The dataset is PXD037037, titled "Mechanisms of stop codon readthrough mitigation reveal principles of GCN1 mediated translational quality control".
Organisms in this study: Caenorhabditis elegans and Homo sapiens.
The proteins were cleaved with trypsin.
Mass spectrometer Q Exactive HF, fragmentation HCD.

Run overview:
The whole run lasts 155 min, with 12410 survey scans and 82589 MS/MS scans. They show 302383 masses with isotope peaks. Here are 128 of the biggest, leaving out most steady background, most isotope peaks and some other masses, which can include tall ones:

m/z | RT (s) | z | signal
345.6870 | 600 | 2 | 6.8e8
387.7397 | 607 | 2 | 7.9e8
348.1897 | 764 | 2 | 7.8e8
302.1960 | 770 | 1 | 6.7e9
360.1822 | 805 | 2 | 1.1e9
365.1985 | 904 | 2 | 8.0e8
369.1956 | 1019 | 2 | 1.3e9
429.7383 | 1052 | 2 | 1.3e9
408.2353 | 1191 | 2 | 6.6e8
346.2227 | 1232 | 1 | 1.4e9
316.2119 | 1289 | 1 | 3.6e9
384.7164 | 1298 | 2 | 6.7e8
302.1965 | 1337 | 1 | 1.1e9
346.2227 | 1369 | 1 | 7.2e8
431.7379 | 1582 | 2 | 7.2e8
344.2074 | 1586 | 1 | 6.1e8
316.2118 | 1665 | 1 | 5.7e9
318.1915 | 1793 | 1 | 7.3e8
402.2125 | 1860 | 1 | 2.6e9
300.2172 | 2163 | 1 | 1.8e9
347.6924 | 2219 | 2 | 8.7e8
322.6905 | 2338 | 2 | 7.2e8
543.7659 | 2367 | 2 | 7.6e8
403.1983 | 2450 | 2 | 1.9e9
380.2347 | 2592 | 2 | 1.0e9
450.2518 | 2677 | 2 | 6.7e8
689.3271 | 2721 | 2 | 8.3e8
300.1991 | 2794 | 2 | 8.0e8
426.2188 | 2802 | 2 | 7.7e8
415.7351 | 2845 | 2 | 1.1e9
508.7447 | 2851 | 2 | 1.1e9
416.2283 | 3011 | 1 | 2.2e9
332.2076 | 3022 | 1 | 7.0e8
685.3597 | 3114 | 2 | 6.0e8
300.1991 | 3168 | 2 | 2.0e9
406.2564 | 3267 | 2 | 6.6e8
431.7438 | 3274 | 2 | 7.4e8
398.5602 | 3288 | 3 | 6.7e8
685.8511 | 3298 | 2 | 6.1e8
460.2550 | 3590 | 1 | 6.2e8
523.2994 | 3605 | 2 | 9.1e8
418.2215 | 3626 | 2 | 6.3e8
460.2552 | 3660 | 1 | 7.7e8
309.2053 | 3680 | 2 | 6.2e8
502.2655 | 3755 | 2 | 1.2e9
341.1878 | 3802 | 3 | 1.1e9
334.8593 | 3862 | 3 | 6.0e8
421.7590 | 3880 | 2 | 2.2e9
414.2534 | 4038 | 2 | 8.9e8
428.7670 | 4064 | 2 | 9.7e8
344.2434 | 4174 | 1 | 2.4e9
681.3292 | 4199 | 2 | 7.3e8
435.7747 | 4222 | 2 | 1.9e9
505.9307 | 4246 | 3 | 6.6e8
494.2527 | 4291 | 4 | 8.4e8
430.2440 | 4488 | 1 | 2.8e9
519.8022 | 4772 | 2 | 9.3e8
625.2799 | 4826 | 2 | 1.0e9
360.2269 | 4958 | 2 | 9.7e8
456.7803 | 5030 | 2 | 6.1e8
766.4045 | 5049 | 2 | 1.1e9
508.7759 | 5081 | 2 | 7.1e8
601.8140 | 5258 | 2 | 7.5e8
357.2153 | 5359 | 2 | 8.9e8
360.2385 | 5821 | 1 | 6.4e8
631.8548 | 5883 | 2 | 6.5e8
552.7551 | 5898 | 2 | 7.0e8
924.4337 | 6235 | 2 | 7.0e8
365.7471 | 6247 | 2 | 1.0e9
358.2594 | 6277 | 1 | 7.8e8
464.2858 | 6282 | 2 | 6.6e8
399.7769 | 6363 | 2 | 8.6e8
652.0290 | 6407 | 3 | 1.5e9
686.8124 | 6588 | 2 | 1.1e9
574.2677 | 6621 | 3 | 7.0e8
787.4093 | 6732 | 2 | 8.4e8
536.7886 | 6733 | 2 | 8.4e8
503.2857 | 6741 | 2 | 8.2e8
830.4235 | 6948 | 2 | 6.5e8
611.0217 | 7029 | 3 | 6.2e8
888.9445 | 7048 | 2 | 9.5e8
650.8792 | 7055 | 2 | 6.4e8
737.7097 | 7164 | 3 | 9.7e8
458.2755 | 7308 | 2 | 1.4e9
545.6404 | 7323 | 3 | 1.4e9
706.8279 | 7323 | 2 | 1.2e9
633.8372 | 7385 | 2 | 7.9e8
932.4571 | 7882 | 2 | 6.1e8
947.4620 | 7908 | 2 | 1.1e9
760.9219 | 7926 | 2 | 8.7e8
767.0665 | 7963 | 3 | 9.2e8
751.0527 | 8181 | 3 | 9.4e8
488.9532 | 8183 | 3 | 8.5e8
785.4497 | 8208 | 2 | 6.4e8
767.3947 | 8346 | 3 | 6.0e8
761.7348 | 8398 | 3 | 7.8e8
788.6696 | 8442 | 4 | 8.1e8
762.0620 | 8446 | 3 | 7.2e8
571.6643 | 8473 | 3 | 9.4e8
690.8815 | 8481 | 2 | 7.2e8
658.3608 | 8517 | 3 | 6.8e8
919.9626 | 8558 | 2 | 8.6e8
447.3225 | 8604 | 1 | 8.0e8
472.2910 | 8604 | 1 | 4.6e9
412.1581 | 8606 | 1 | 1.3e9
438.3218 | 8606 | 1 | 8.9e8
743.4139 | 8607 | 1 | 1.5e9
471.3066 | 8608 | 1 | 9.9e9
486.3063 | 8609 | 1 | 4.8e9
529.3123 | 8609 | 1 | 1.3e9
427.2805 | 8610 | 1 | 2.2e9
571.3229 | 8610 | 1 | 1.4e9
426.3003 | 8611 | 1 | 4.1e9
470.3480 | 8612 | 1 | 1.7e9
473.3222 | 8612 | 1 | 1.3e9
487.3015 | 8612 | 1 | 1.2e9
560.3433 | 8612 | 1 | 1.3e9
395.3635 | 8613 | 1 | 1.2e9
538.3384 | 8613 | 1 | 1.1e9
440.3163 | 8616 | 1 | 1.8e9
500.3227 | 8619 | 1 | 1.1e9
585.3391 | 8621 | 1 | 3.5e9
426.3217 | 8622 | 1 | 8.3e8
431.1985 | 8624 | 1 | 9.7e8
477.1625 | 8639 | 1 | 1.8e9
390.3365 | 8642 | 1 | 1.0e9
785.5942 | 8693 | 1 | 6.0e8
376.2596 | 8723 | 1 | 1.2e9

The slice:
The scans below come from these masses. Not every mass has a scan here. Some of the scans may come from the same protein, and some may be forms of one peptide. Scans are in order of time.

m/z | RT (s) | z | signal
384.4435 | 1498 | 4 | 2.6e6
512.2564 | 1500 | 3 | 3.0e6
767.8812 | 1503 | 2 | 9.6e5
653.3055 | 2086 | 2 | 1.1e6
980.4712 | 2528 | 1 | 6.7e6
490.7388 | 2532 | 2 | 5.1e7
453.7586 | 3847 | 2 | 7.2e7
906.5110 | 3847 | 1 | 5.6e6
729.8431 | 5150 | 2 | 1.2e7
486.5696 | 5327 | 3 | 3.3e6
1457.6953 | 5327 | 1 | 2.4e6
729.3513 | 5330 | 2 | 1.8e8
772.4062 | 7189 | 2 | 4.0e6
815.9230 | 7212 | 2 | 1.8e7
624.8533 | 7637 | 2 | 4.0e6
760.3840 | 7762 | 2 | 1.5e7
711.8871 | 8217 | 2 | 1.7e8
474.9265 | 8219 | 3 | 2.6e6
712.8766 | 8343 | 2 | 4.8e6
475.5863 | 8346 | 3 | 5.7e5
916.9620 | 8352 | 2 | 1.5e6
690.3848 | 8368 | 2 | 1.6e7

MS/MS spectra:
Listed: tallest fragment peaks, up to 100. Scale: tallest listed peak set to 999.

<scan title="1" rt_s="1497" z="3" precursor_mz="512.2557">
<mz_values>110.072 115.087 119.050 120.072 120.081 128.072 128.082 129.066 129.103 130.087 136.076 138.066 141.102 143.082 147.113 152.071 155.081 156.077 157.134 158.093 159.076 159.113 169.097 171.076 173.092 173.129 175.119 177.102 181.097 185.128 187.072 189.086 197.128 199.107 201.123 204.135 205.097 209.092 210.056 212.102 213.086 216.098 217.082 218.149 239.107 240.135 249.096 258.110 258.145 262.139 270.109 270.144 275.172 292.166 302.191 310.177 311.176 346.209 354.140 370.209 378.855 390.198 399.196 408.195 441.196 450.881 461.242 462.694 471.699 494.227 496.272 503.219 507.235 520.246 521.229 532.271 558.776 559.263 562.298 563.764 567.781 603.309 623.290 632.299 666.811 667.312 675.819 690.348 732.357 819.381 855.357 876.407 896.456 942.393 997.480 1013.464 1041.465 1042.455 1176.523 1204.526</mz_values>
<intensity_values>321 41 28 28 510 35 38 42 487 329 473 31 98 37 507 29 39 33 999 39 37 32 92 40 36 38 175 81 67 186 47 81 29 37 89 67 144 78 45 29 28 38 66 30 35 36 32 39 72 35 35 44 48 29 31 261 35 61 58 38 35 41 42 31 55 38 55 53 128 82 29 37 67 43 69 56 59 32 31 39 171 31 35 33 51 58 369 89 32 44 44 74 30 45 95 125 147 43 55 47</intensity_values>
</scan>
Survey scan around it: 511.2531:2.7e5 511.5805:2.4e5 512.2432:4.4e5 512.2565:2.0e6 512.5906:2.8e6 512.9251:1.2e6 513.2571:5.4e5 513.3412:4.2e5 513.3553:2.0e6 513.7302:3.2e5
Ions assigned: 157.134 a2; 147.113 y1; 129.103 y1-H2O; 136.076 imm. Y; 675.819 y11(2+); 130.087 y1-NH3; 110.072 imm. H; 310.177 y2; 185.128 b2; 567.781 y9(2+); 997.480 y8; 201.123 internal-IS; 189.086 internal-SE-CO; 217.082 internal-SE; 558.776 y9-H2O(2+); 667.312 y11-NH3(2+); 354.140 internal-SEH; 666.811 y11-H2O(2+); 520.246 b9(2+); 563.764 b10(2+); 173.129 internal-IS-CO; 450.881 y11(3+); 623.290 y10-H2O(2+); 632.299 y10(2+); 732.357 y12(2+); 559.263 y9-NH3(2+); 896.456 y7; 292.166 y2-H2O; 496.272 y4
Best candidate: AISEHTERDSVYK (confidence 0.99)
From: DNA replication licensing factor mcm-6 (mcm-6, P34647)

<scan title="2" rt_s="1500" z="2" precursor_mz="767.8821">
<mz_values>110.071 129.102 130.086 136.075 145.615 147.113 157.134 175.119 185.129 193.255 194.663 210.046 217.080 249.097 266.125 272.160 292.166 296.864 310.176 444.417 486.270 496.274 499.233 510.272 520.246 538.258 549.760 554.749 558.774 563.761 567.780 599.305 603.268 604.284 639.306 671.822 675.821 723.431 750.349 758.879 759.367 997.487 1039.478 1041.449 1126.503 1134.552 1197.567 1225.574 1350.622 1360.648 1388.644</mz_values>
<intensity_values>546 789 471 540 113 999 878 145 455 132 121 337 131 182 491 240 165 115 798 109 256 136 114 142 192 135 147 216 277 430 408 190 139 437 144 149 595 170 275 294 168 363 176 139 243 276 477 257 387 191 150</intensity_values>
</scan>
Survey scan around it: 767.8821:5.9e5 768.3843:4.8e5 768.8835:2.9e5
Same neutral mass as scan 1, in a different charge state and at about the same time. The peaks in common include that scan's b9(2+), b10(2+), y1, y2, y4, y8, y9(2+) and y11(2+).
Ions assigned: 147.113 y1; 157.134 a2; 310.176 y2; 129.102 y1-H2O; 675.821 y11(2+); 110.071 imm. H; 136.075 imm. Y; 130.086 y1-NH3; 185.129 b2; 604.284 b11-H2O(2+); 563.761 b10(2+); 567.780 y9(2+); 1350.622 y11; 997.487 y8; 758.879 parent-H2O(2+); 558.774 y9-H2O(2+); 1134.552 y9; 750.349 b7-H2O; 1225.574 b11; 1126.503 b10; 272.160 b3; 554.749 b10-H2O(2+); 520.246 b9(2+); 1360.648 a12; 1039.478 b9; 759.367 parent-NH3(2+); 292.166 y2-H2O; 1388.644 b12; 639.306 b6; 496.274 y4; 538.258 b5; 217.080 internal-SE
Best candidate: AISEHTERDSVYK (confidence 0.99)
From: DNA replication licensing factor mcm-6 (mcm-6, P34647)

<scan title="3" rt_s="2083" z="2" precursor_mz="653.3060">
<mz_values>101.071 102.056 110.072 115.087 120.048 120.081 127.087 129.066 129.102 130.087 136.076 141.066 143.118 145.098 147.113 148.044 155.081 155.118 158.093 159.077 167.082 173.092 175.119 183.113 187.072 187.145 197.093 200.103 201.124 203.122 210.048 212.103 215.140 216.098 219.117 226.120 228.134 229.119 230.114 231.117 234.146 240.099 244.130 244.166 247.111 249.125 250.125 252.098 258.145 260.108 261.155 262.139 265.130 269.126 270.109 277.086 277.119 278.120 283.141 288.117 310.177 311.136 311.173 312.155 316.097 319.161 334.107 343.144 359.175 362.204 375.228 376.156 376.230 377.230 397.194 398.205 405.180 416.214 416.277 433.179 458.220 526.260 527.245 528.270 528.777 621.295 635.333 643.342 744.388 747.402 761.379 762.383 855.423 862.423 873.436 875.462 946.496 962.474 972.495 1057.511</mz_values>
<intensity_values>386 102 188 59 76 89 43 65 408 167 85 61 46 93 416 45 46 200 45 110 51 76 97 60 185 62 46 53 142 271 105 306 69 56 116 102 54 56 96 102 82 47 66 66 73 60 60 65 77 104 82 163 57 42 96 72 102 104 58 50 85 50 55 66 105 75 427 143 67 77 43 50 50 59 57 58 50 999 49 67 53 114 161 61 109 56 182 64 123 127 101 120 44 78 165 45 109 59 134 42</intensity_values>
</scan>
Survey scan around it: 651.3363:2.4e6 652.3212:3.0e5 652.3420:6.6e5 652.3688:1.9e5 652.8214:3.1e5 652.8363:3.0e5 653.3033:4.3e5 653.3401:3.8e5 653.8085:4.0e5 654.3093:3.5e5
Ions assigned: 416.214 y4; 334.107 b3; 147.113 y1; 129.102 y1-H2O; 101.071 imm. Q; 187.072 b2; 130.087 y1-NH3; 873.436 y8; 262.139 y2; 527.245 y5-NH3; 972.495 y9; 744.388 y7; 526.260 y5-H2O; 159.077 a2; 316.097 b3-H2O; 102.056 imm. E; 270.109 b3-CH4SO; 319.161 y3; 433.179 b4; 244.130 y2-H2O; 643.342 y6; 283.141 internal-QPG; 398.205 y4-H2O; 405.180 a4; 376.156 internal-EM(+15.99)V; 855.423 y8-H2O
Best candidate: GEM(+15.99)VETVQPGDK (confidence 0.99)
From: DNA replication licensing factor mcm-6 (mcm-6, P34647)

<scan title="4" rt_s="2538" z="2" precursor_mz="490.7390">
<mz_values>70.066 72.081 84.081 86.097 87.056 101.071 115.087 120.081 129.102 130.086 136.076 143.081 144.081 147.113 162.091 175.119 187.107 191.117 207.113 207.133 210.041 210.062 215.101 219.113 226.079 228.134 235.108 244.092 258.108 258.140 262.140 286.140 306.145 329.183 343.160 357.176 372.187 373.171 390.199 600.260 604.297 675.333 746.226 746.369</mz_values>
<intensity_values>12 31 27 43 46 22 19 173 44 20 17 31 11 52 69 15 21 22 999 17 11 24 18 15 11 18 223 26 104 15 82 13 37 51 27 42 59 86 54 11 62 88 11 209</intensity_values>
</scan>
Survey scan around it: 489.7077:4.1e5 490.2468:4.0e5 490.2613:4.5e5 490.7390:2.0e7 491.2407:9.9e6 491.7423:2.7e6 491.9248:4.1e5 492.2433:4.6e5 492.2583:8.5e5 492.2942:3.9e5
Ions assigned: 207.113 a2; 235.108 b2; 746.369 y7; 120.081 imm. F; 258.108 internal-AAD; 675.333 y6; 373.171 y3-NH3; 262.140 y2; 604.297 y5; 372.187 y3-H2O; 390.199 y3; 147.113 y1; 129.102 y1-H2O; 357.176 internal-AADV; 306.145 b3; 143.081 internal-AA; 72.081 imm. V; 343.160 internal-DVQ; 84.081 imm. K-NH3; 244.092 internal-QD; 101.071 imm. Q; 191.117 internal-FA-CO; 187.107 internal-DV-CO; 130.086 y1-NH3; 115.087 internal-AA-CO; 215.101 internal-DV; 228.134 internal-VQ; 219.113 internal-FA; 286.140 internal-ADV
Best candidate: SFAADVQDK (confidence 0.99)
From: VWFA domain-containing protein (CELE_T19D12.4, O76836)

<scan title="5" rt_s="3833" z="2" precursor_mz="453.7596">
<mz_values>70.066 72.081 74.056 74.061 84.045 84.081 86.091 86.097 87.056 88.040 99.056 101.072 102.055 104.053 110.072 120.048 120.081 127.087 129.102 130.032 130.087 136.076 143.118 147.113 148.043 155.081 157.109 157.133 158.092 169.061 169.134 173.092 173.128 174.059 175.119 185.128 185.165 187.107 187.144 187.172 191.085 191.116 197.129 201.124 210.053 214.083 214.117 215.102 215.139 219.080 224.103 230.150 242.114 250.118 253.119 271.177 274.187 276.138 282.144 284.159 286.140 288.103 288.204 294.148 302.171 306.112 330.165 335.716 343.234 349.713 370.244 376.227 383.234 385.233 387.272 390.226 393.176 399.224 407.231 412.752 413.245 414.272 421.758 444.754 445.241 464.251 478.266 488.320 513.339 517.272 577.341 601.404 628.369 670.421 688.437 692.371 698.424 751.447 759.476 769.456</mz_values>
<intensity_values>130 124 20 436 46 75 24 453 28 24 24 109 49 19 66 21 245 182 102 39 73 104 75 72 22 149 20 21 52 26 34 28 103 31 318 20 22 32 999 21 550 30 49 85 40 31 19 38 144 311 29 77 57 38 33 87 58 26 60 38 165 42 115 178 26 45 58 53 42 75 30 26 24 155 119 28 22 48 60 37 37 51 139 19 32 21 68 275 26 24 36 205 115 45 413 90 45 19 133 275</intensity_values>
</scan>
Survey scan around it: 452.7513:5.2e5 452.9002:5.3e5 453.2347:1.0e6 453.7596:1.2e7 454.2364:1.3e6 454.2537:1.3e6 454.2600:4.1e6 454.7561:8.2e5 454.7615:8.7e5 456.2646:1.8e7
Ions assigned: 191.085 a2; 86.097 imm. L/I; 74.061 imm. T; 688.437 y6; 175.119 y1; 219.080 b2; 488.320 y4; 601.404 y5; 155.081 b2-CH4SO; 421.758 parent-CH4SO(2+); 759.476 y7; 72.081 imm. V; 387.272 y3; 288.204 y2; 271.177 y2-NH3; 242.114 b3-CH4SO; 335.716 y6-H2O(2+); 158.092 y1-NH3; 306.112 b3; 670.421 y6-H2O; 288.103 b3-H2O; 284.159 internal-SLT-H2O; 445.241 parent-NH3(2+); 370.244 y3-NH3; 302.171 internal-SLT; 120.048 a1; 157.109 y1-H2O; 444.754 parent-H2O(2+); 104.053 imm. M
Best candidate: M(+15.99)ASLTVIR (confidence 0.99)
From: VWFA domain-containing protein (CELE_T19D12.4, O76836)

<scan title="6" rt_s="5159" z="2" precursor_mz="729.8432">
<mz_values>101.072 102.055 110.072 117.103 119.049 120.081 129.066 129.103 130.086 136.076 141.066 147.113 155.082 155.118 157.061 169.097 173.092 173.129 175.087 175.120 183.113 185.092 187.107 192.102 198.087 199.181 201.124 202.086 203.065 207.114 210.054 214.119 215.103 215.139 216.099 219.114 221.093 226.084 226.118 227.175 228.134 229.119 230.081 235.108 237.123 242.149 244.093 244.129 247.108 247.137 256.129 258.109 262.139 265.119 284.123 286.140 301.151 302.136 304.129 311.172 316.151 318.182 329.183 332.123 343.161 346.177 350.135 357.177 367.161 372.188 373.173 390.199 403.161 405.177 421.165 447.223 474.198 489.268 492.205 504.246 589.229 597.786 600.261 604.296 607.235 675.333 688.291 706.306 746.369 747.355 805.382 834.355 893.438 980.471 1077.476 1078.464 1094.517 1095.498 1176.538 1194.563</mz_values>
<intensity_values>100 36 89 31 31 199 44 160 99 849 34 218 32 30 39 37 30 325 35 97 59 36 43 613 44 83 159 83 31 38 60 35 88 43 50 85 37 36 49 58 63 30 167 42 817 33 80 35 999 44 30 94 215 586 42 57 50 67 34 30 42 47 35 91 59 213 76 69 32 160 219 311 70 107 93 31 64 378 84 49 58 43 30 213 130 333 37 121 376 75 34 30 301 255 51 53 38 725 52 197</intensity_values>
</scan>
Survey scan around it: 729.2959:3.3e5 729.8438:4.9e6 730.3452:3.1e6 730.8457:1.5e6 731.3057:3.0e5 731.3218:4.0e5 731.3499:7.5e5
Compared with scan 4, this peptide measures about 478.21 Da heavier. Recurring here: scan 4's y1, y2, y3, y5, y6 and y7.
Ions assigned: 247.108 b2-H2O; 136.076 imm. Y; 237.123 a2; 1095.498 y10; 265.119 b2; 489.268 y4; 746.369 y7; 675.333 y6; 173.129 internal-TV-CO; 390.199 y3; 893.438 y8; 980.471 y9; 373.173 y3-NH3; 147.113 y1; 262.139 y2; 346.177 b3-H2O; 604.296 y5; 120.081 imm. F; 1194.563 y11; 372.188 y3-H2O; 129.103 y1-H2O; 201.124 internal-TV; 405.177 internal-FAAD; 101.072 imm. Q; 130.086 y1-NH3; 258.109 internal-AAD; 332.123 internal-N(+0.98)SF-H2O; 215.103 internal-VN(+0.98); 219.114 internal-FA; 244.093 internal-QD; 350.135 internal-N(+0.98)SF; 357.177 internal-AADV; 302.136 internal-VN(+0.98)S; 228.134 internal-VQ; 343.161 internal-DVQ; 183.113 internal-TV-H2O; 286.140 internal-ADV; 1078.464 y10-NH3; 216.099 internal-QD-CO; 597.786 y11(2+); 187.107 internal-VN(+0.98)-CO; 316.151 internal-TVN(+0.98); 235.108 internal-SF; 284.123 internal-VN(+0.98)S-H2O; 207.114 internal-SF-CO; 244.129 y2-H2O; 203.065 internal-N(+0.98)S; 447.223 y8(2+)
Best candidate: YTVN(+0.98)SFAADVQDK (confidence 0.99)
From: VWFA domain-containing protein (CELE_T19D12.4, O76836)

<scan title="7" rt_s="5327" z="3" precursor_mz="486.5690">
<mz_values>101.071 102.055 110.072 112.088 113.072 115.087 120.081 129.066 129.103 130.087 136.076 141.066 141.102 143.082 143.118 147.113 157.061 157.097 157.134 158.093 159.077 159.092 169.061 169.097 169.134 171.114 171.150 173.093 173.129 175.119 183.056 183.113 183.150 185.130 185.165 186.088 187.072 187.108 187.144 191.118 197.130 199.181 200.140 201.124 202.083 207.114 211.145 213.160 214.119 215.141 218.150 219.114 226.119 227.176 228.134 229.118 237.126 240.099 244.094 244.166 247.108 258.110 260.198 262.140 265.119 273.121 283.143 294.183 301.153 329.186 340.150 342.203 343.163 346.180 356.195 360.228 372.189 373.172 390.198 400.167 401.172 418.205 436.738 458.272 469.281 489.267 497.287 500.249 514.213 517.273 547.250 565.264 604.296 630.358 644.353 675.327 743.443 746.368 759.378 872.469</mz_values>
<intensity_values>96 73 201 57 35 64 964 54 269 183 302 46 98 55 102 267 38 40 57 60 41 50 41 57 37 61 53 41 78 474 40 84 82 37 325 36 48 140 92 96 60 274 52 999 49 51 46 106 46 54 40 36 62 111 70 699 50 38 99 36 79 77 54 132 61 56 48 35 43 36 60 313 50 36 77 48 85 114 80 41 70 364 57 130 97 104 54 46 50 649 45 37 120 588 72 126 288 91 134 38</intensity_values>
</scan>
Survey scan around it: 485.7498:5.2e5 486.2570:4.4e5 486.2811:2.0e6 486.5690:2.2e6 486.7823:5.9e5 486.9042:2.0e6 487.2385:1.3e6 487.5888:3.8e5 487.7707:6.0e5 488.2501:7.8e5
Against scan 6, this peptide measures about 0.99 Da lighter. Recurring here: scan 6's b2, y1, y2, y3, y4, y5, y6 and y7.
Ions assigned: 120.081 imm. F; 136.076 imm. Y; 129.103 y1-H2O; 147.113 y1; 130.087 y1-NH3; 262.140 y2; 675.327 y6; 604.296 y5; 373.172 y3-NH3; 489.267 y4; 101.071 imm. Q; 746.368 y7; 372.189 y3-H2O; 390.198 y3; 247.108 b2-H2O; 258.110 internal-AAD; 265.119 b2; 343.163 internal-DVQ; 237.126 a2; 283.143 internal-VNS-H2O; 547.250 b5-H2O; 301.153 internal-VNS; 565.264 b5; 346.180 b3-H2O
Best candidate: YTVNSFAADVQDK (confidence 0.99)
From: VWFA domain-containing protein (CELE_T19D12.4, O76836)

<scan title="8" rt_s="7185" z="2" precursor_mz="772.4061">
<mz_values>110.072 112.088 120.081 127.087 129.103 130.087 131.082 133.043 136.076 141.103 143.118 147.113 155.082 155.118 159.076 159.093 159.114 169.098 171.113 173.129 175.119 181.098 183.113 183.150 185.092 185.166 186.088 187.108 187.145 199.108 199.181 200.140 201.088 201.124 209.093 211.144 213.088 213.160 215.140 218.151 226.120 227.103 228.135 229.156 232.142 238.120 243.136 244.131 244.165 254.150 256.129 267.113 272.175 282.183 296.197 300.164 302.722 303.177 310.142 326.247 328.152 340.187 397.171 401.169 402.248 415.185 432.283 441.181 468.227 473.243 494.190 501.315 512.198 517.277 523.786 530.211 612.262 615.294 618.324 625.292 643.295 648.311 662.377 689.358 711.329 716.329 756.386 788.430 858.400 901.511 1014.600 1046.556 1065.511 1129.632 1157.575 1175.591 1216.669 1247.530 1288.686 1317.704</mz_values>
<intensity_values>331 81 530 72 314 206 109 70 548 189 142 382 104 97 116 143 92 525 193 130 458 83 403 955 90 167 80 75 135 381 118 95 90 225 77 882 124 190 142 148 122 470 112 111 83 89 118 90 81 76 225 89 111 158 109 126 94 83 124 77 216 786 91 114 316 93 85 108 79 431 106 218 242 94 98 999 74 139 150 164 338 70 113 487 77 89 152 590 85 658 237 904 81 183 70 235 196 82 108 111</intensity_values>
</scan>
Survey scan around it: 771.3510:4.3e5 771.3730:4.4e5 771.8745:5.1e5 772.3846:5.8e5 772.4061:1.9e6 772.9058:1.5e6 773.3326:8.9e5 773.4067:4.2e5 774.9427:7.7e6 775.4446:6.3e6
Ions assigned: 1046.556 y9; 147.113 y1; 129.103 y1-H2O; 1175.591 y10; 201.124 y2-NH3; 256.129 b3; 130.087 y1-NH3; 218.151 y2; 159.093 imm. W; 159.076 b2; 662.377 y6; 228.135 a3; 131.082 a2; 1288.686 y11; 523.786 y9(2+); 200.140 y2-H2O; 238.120 b3-H2O; 432.283 y4; 1157.575 y10-H2O
Best candidate: SAPLEPTWTETLAK (confidence 0.99)
From: Rab5-interacting protein (CELE_F44E7.9, O16254)

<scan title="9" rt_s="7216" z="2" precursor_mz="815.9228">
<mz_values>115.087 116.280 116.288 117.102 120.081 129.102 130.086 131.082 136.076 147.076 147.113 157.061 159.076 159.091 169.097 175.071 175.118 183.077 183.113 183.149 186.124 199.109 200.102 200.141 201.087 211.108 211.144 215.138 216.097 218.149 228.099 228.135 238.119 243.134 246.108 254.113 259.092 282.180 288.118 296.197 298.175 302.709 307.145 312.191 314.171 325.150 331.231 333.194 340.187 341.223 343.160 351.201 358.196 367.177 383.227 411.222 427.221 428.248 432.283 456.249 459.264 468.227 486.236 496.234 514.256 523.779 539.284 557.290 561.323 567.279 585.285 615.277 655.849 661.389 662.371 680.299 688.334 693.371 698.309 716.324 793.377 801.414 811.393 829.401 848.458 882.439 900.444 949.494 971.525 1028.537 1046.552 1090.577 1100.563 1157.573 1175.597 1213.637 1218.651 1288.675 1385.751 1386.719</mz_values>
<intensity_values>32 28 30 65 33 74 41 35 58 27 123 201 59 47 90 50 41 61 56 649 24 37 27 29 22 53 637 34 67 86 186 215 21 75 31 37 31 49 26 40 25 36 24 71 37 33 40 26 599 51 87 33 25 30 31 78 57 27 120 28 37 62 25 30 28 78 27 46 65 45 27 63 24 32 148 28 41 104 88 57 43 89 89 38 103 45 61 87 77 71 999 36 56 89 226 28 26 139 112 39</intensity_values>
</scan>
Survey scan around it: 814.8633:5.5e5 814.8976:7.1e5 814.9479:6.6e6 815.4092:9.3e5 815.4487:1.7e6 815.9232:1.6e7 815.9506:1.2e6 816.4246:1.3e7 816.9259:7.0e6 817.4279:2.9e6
Compared with scan 8, this peptide measures about 87.03 Da heavier. Recurring here: that scan's y1, y2, y4, y6, y9, y9(2+), y10 and y11. Shifted by that mass: that scan's b2 to 246.108 (b3 here), b3 to 343.160 (b4 here).
Ions assigned: 1046.552 y9; 340.187 internal-PLE; 1175.597 y10; 157.061 b2-H2O; 228.099 b3-H2O; 662.371 y6; 1288.675 y11; 147.113 y1; 432.283 y4; 693.371 y12(2+); 848.458 y7; 1157.573 y10-H2O; 343.160 b4; 949.494 y8; 218.149 y2; 523.779 y9(2+); 411.222 internal-APLE; 129.102 y1-H2O; 1028.537 y9-H2O; 561.323 y5; 615.277 internal-PTWTE; 716.324 internal-PTWTET; 175.071 b2; 282.180 internal-APL; 159.091 imm. W; 557.290 a6; 567.279 b6-H2O; 130.086 y1-NH3; 331.231 y3; 325.150 b4-H2O; 246.108 b3; 200.141 y2-H2O; 456.249 b5; 585.285 b6; 428.248 a5; 147.076 a2; 486.236 internal-PTWT
Best candidate: SSAPLEPTWTETLAK (confidence 0.99)
From: Rab5-interacting protein (CELE_F44E7.9, O16254)

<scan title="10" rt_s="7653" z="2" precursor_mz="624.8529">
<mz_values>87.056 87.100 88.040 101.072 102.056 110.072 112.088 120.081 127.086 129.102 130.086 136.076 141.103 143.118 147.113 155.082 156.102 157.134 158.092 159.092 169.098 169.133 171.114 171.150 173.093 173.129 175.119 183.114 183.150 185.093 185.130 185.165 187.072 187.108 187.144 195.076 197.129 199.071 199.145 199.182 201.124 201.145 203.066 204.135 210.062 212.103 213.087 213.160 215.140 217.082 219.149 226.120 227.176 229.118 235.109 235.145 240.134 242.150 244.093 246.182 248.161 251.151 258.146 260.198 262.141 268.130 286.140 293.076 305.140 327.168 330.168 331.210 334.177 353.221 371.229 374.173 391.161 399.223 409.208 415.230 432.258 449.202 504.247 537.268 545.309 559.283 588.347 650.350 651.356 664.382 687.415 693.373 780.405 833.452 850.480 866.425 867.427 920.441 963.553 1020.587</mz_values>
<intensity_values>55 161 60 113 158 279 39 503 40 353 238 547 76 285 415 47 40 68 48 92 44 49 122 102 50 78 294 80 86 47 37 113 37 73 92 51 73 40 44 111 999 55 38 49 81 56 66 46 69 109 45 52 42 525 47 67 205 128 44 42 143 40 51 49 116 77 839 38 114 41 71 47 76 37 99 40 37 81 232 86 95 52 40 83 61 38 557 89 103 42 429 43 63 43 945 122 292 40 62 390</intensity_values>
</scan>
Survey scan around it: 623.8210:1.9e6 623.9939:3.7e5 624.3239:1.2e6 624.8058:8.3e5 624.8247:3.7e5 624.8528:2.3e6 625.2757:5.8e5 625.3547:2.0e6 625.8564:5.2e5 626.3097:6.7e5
Ions assigned: 201.124 a2; 850.480 y8; 286.140 b3; 588.347 y6; 136.076 imm. Y; 229.118 b2; 687.415 y7; 1020.587 y10; 175.119 y1; 143.118 internal-IG-CO; 171.114 internal-IG; 371.229 a4; 432.258 y4; 415.230 y4-NH3; 399.223 b4; 268.130 b3-H2O; 334.177 internal-GIY; 963.553 y9; 88.040 a1; 258.146 a3; 158.092 y1-NH3; 331.210 y3; 833.452 y8-NH3; 112.088 imm. R-NH3
Best candidate: DIGIYVGVTGVR (confidence 0.99)
From: VWFA domain-containing protein (CELE_T19D12.4, O76836)

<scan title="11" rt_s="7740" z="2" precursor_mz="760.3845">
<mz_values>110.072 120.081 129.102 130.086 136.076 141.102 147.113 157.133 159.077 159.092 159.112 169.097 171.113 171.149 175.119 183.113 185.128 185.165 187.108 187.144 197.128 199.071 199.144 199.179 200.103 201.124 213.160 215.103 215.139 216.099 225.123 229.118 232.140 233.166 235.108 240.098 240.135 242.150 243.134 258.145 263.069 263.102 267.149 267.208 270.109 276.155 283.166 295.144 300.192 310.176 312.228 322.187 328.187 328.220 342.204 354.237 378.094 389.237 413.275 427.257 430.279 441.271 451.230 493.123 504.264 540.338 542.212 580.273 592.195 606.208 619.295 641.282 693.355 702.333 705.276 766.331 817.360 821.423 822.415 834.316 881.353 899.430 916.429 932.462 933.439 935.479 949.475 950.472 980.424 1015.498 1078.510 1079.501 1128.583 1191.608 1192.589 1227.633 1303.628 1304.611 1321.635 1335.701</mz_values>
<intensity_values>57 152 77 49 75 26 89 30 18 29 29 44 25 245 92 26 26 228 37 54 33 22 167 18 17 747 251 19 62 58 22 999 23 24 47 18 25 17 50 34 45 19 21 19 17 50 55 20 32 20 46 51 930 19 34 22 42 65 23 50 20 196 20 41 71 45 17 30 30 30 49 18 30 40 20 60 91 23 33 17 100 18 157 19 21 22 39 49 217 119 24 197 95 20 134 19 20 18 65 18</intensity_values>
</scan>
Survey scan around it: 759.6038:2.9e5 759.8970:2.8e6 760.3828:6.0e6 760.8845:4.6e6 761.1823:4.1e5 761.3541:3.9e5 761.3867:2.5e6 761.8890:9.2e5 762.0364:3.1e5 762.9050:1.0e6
Ions assigned: 229.118 b2; 328.187 b3; 201.124 a2; 213.160 internal-IV; 171.149 internal-VV-CO; 185.165 internal-IV-CO; 980.424 y8; 1079.501 y9; 441.271 b4; 199.144 internal-VV; 916.429 y8-CH4SO; 1192.589 y10; 1015.498 y9-CH4SO; 881.353 y7; 1128.583 y10-CH4SO; 817.360 y7-CH4SO; 147.113 y1; 129.102 y1-H2O; 504.264 y4; 389.237 y3; 215.139 internal-LE-CO; 766.331 y6; 427.257 internal-LVVD; 243.134 internal-LE; 276.155 y2; 619.295 y5; 130.086 y1-NH3; 312.228 internal-VLV; 263.069 internal-DM(+15.99); 540.338 b5; 378.094 internal-DM(+15.99)D; 493.123 internal-DM(+15.99)DD; 702.333 y6-CH4SO; 187.108 internal-VD-CO; 258.145 y2-H2O; 300.192 a3; 413.275 a4; 225.123 internal-LE-H2O; 310.176 b3-H2O; 215.103 internal-VD
Best candidate: DIVLVVDM(+15.99)DDLEK (confidence 0.99)
From: VWFA domain-containing protein (CELE_T19D12.4, O76836)

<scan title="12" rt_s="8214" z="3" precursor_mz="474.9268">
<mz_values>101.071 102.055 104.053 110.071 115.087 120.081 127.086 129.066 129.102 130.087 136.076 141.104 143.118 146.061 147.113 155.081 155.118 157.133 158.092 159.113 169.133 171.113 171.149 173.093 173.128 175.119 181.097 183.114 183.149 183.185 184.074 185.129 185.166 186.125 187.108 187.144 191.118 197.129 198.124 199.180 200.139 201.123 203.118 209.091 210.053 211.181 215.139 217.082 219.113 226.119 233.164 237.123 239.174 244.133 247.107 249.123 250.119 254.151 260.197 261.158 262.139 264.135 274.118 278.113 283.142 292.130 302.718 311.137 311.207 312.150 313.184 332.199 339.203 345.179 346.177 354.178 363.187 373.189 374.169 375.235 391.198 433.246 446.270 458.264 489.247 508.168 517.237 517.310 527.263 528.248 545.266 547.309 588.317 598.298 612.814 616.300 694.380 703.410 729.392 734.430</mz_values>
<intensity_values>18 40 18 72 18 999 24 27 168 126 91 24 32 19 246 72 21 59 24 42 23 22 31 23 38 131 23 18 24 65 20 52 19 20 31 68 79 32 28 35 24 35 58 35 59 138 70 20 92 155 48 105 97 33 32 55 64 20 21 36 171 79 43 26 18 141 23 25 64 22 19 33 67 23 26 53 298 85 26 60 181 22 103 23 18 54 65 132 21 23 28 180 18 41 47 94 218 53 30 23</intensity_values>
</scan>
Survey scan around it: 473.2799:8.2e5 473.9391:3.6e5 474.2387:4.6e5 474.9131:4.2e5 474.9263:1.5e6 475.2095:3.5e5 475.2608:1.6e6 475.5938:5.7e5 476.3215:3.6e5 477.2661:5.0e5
Ions assigned: 120.081 imm. F; 363.187 y3; 147.113 y1; 694.380 y6; 391.198 b3; 547.309 y5; 262.139 y2; 129.102 y1-H2O; 226.119 internal-PGA; 292.130 b2; 130.087 y1-NH3; 219.113 internal-FA; 136.076 imm. Y; 373.189 b3-H2O; 191.118 internal-FA-CO; 264.135 a2; 155.081 internal-PG; 215.139 internal-IT; 187.144 internal-IT-CO; 339.203 internal-PGAI; 157.133 internal-AI-CO; 185.129 internal-AI; 233.164 internal-IF-CO; 274.118 b2-H2O; 598.298 b6-H2O; 261.158 internal-IF; 332.199 internal-AIF; 197.129 internal-VP; 729.392 b7; 545.266 b5; 129.066 internal-GA; 374.169 b3-NH3; 127.086 internal-PG-CO; 345.179 y3-H2O; 173.093 y3-H2O(2+); 169.133 internal-VP-CO; 528.248 b5-NH3; 458.264 y4-H2O; 433.246 internal-FAIT; 527.263 b5-H2O; 217.082 internal-TD; 254.151 internal-VPG; 101.071 a1
Best candidate: QYVPGAIFAITDK (confidence 0.99)
From: VWFA domain-containing protein (CELE_T19D12.4, O76836)

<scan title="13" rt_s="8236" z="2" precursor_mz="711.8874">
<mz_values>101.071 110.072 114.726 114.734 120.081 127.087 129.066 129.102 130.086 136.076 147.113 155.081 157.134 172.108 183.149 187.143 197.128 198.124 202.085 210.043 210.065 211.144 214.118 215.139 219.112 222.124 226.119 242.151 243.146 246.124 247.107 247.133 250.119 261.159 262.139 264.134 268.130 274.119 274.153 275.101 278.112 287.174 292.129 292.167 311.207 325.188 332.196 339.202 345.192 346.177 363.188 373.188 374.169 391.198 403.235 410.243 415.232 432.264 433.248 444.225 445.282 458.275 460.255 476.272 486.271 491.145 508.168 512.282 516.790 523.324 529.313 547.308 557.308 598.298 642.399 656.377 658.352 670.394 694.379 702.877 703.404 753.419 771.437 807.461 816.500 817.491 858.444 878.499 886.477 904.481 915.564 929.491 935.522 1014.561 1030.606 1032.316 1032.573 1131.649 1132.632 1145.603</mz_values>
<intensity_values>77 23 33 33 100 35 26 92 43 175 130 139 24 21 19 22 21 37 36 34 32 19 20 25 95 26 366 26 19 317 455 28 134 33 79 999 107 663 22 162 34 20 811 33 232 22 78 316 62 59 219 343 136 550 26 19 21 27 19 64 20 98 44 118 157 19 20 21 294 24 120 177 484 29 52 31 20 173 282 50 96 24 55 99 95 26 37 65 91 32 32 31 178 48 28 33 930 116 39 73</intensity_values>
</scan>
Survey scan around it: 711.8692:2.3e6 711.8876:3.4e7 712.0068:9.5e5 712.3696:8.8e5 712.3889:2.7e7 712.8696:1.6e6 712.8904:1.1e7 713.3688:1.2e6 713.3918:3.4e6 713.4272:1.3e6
Same neutral mass as scan 12, at another charge and at about the same time. Recurring here: that scan's b2, b3, y1, y2, y3, y5 and y6.
Ions assigned: 264.134 a2; 1032.573 y10; 292.129 b2; 274.119 b2-H2O; 391.198 b3; 557.308 internal-PGAIFA; 226.119 internal-PGA; 373.188 b3-H2O; 339.202 internal-PGAI; 516.790 y10(2+); 694.379 y6; 363.188 y3; 935.522 y9; 547.308 y5; 136.076 imm. Y; 275.101 b2-NH3; 486.271 internal-PGAIF; 155.081 internal-PG; 374.169 b3-NH3; 147.113 y1; 476.272 y4; 1131.649 y11; 120.081 imm. F; 807.461 y7; 219.112 internal-FA; 129.102 y1-H2O; 262.139 y2; 332.196 internal-AIF; 101.071 a1; 878.499 y8; 702.877 parent-H2O(2+); 1014.561 y10-H2O; 130.086 y1-NH3; 858.444 b8-H2O; 127.087 internal-PG-CO; 261.159 internal-IF; 929.491 b9-H2O; 598.298 b6-H2O; 129.066 internal-GA; 403.235 internal-AIFA; 242.151 internal-GAI; 215.139 internal-IT; 325.188 internal-VPGA; 187.143 internal-IT-CO; 197.128 internal-VP; 445.282 internal-IFAI
Best candidate: QYVPGAIFAITDK (confidence 0.99)
From: VWFA domain-containing protein (CELE_T19D12.4, O76836)

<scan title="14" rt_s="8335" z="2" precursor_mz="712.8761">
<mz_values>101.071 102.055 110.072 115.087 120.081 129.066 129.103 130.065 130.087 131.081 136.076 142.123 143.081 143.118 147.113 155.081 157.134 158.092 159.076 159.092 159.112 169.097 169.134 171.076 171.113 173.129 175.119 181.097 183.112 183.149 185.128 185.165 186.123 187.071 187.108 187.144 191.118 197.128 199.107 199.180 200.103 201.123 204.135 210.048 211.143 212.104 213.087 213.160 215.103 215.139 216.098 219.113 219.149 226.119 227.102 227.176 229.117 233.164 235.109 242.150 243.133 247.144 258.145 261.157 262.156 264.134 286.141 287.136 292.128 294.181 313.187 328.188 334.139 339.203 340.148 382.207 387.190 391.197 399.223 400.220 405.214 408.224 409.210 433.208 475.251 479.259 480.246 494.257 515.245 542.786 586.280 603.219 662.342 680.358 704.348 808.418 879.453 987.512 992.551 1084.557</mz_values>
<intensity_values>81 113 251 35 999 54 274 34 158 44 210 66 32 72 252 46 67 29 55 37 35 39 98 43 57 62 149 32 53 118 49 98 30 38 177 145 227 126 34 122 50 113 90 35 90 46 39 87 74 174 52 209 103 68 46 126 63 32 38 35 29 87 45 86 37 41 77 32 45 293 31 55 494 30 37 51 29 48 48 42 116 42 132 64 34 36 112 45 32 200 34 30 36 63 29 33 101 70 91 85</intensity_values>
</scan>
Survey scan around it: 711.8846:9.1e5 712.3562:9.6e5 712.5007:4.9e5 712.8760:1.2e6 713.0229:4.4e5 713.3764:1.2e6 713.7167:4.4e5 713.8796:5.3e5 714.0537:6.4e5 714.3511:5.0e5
Ions assigned: 120.081 imm. F; 334.139 b3; 294.181 y2; 129.103 y1-H2O; 147.113 y1; 191.118 a2; 219.113 b2; 130.087 y1-NH3; 409.210 y3; 405.214 a4; 480.246 y4; 879.453 y8; 992.551 y9; 101.071 imm. Q; 286.141 internal-ADV; 433.208 b4; 680.358 y6; 328.188 internal-DVL; 399.223 internal-ADVL; 391.197 y3-H2O; 400.220 internal-LAQS; 662.342 y6-H2O; 808.418 y7; 287.136 internal-AQS; 313.187 internal-LAQ; 387.190 internal-SIAN(+0.98)
Best candidate: FADVLAQSIAN(+0.98)FK (confidence 0.90)
From: VWFA domain-containing protein (CELE_T19D12.4, O76836)

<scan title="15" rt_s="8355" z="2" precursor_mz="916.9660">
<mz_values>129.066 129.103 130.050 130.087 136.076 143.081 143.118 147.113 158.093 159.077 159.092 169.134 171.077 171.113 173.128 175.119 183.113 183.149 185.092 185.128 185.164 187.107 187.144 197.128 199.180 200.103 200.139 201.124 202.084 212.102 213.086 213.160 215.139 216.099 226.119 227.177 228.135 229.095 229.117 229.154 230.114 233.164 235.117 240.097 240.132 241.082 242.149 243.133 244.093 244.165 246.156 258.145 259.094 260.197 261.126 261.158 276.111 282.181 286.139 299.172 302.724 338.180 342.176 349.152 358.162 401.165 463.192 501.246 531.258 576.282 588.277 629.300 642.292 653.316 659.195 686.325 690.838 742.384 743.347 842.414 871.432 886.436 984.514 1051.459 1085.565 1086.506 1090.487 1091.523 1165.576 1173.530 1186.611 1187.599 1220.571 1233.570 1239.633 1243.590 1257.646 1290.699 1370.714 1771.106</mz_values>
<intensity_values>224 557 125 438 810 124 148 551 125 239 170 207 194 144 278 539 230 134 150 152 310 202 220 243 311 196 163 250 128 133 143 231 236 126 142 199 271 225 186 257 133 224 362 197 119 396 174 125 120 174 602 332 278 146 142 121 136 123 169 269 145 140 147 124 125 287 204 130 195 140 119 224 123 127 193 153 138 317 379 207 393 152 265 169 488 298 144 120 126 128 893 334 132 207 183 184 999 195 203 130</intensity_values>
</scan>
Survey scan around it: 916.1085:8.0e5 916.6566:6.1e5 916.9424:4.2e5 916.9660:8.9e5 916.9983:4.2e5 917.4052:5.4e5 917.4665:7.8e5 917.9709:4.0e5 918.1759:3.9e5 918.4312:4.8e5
Ions assigned: 1257.646 y10; 1186.611 y9; 136.076 imm. Y; 175.119 y1; 1085.565 y8; 871.432 y6; 1187.599 b11-NH3; 742.384 y5; 299.172 internal-NLA; 984.514 y7; 629.300 y4; 463.192 b4; 1370.714 y11; 1239.633 y10-H2O; 342.176 internal-NNL; 576.282 b5; 338.180 y2; 501.246 y3; 158.093 y1-NH3; 349.152 b3; 1091.523 b10
Best candidate: FSNNLATTIELQYYR (confidence 0.99)
From: DNA replication licensing factor mcm-6 (mcm-6, P34647)

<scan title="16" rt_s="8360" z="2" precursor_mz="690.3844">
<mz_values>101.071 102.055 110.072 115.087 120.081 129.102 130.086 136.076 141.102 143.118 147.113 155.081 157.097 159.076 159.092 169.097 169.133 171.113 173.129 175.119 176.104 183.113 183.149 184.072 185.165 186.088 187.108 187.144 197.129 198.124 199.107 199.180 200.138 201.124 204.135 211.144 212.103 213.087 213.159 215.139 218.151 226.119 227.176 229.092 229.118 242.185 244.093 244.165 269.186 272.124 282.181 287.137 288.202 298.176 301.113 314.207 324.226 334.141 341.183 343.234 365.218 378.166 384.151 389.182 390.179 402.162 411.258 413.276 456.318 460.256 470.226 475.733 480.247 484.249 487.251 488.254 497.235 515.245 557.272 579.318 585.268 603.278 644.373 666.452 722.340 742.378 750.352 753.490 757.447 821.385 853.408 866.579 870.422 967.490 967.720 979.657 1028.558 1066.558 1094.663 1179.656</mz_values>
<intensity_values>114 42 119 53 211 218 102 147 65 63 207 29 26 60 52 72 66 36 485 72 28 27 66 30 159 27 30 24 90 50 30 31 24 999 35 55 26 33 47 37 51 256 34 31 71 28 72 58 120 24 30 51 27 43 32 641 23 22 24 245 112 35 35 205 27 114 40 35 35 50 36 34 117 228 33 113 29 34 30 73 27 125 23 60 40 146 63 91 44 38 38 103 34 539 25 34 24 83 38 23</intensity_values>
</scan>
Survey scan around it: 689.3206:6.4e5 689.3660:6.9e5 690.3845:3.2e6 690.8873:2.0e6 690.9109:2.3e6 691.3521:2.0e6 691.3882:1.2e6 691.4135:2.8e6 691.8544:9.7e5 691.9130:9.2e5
Ions assigned: 201.124 b2; 314.207 b3; 967.490 y8; 173.129 a2; 226.119 internal-PQ; 484.249 y8(2+); 129.102 y1-H2O; 120.081 imm. F; 147.113 y1; 389.182 internal-PQY; 185.165 internal-IV-CO; 136.076 imm. Y; 742.378 y6; 603.278 internal-PQYVD; 480.247 y4; 101.071 imm. Q; 488.254 internal-VPQY; 365.218 y3; 130.086 y1-NH3; 197.129 internal-VP; 1066.558 y9; 579.318 y5; 169.133 internal-VP-CO; 750.352 internal-PQYVDF; 218.151 y2; 198.124 internal-PQ-CO; 213.159 internal-IV; 853.408 y7-NH3; 413.276 b4; 378.166 internal-YVD; 227.176 internal-LI; 475.733 y8-NH3(2+); 199.180 internal-LI-CO; 183.113 b2-H2O; 200.138 y2-H2O; 334.141 internal-DFA
Best candidate: SLIVPQYVDFAK (confidence 0.99)
From: VWFA domain-containing protein (CELE_T19D12.4, O76836)

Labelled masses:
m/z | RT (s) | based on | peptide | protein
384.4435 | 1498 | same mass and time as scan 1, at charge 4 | AISEHTERDSVYK | mcm-6
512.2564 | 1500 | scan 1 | AISEHTERDSVYK | mcm-6
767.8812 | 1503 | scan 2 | AISEHTERDSVYK | mcm-6
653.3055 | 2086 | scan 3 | GEM(+15.99)VETVQPGDK | mcm-6
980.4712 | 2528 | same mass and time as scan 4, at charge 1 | SFAADVQDK | VWFA domain-containing protein (O76836)
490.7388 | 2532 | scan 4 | SFAADVQDK | VWFA domain-containing protein (O76836)
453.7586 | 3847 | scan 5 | M(+15.99)ASLTVIR | VWFA domain-containing protein (O76836)
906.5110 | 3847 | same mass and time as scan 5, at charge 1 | M(+15.99)ASLTVIR | VWFA domain-containing protein (O76836)
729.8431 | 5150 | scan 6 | YTVN(+0.98)SFAADVQDK | VWFA domain-containing protein (O76836)
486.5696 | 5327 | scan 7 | YTVNSFAADVQDK | VWFA domain-containing protein (O76836)
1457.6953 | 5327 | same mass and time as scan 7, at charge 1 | YTVNSFAADVQDK | VWFA domain-containing protein (O76836)
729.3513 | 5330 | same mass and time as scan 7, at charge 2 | YTVNSFAADVQDK | VWFA domain-containing protein (O76836)
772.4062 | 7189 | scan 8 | SAPLEPTWTETLAK | Rab5-interacting protein (O16254)
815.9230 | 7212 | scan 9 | SSAPLEPTWTETLAK | Rab5-interacting protein (O16254)
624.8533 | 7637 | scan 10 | DIGIYVGVTGVR | VWFA domain-containing protein (O76836)
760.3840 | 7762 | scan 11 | DIVLVVDM(+15.99)DDLEK | VWFA domain-containing protein (O76836)
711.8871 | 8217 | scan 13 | QYVPGAIFAITDK | VWFA domain-containing protein (O76836)
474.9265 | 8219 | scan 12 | QYVPGAIFAITDK | VWFA domain-containing protein (O76836)
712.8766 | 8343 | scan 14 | FADVLAQSIAN(+0.98)FK | VWFA domain-containing protein (O76836)
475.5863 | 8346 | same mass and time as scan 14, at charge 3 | FADVLAQSIAN(+0.98)FK | VWFA domain-containing protein (O76836)
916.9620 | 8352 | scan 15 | FSNNLATTIELQYYR | mcm-6
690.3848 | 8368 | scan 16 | SLIVPQYVDFAK | VWFA domain-containing protein (O76836)

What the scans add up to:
- Scans 1, 2, 3 and 15: 3 peptides of DNA replication licensing factor mcm-6 (mcm-6, P34647). These scans cover residues 65-79, 229-240 and 559-571 of its 810 residues.
- Scans 4, 5, 6, 7, 10, 11, 12, 13, 14 and 16: 8 peptides of VWFA domain-containing protein (CELE_T19D12.4, O76836). These scans cover residues 88-100, 183-195, 202-209, 268-280, 284-296, 308-319 and 402-413 of its 1028 residues.
- Scans 8 and 9: 2 peptides of Rab5-interacting protein (CELE_F44E7.9, O16254). These scans cover residues 5-19 of its 121 residues.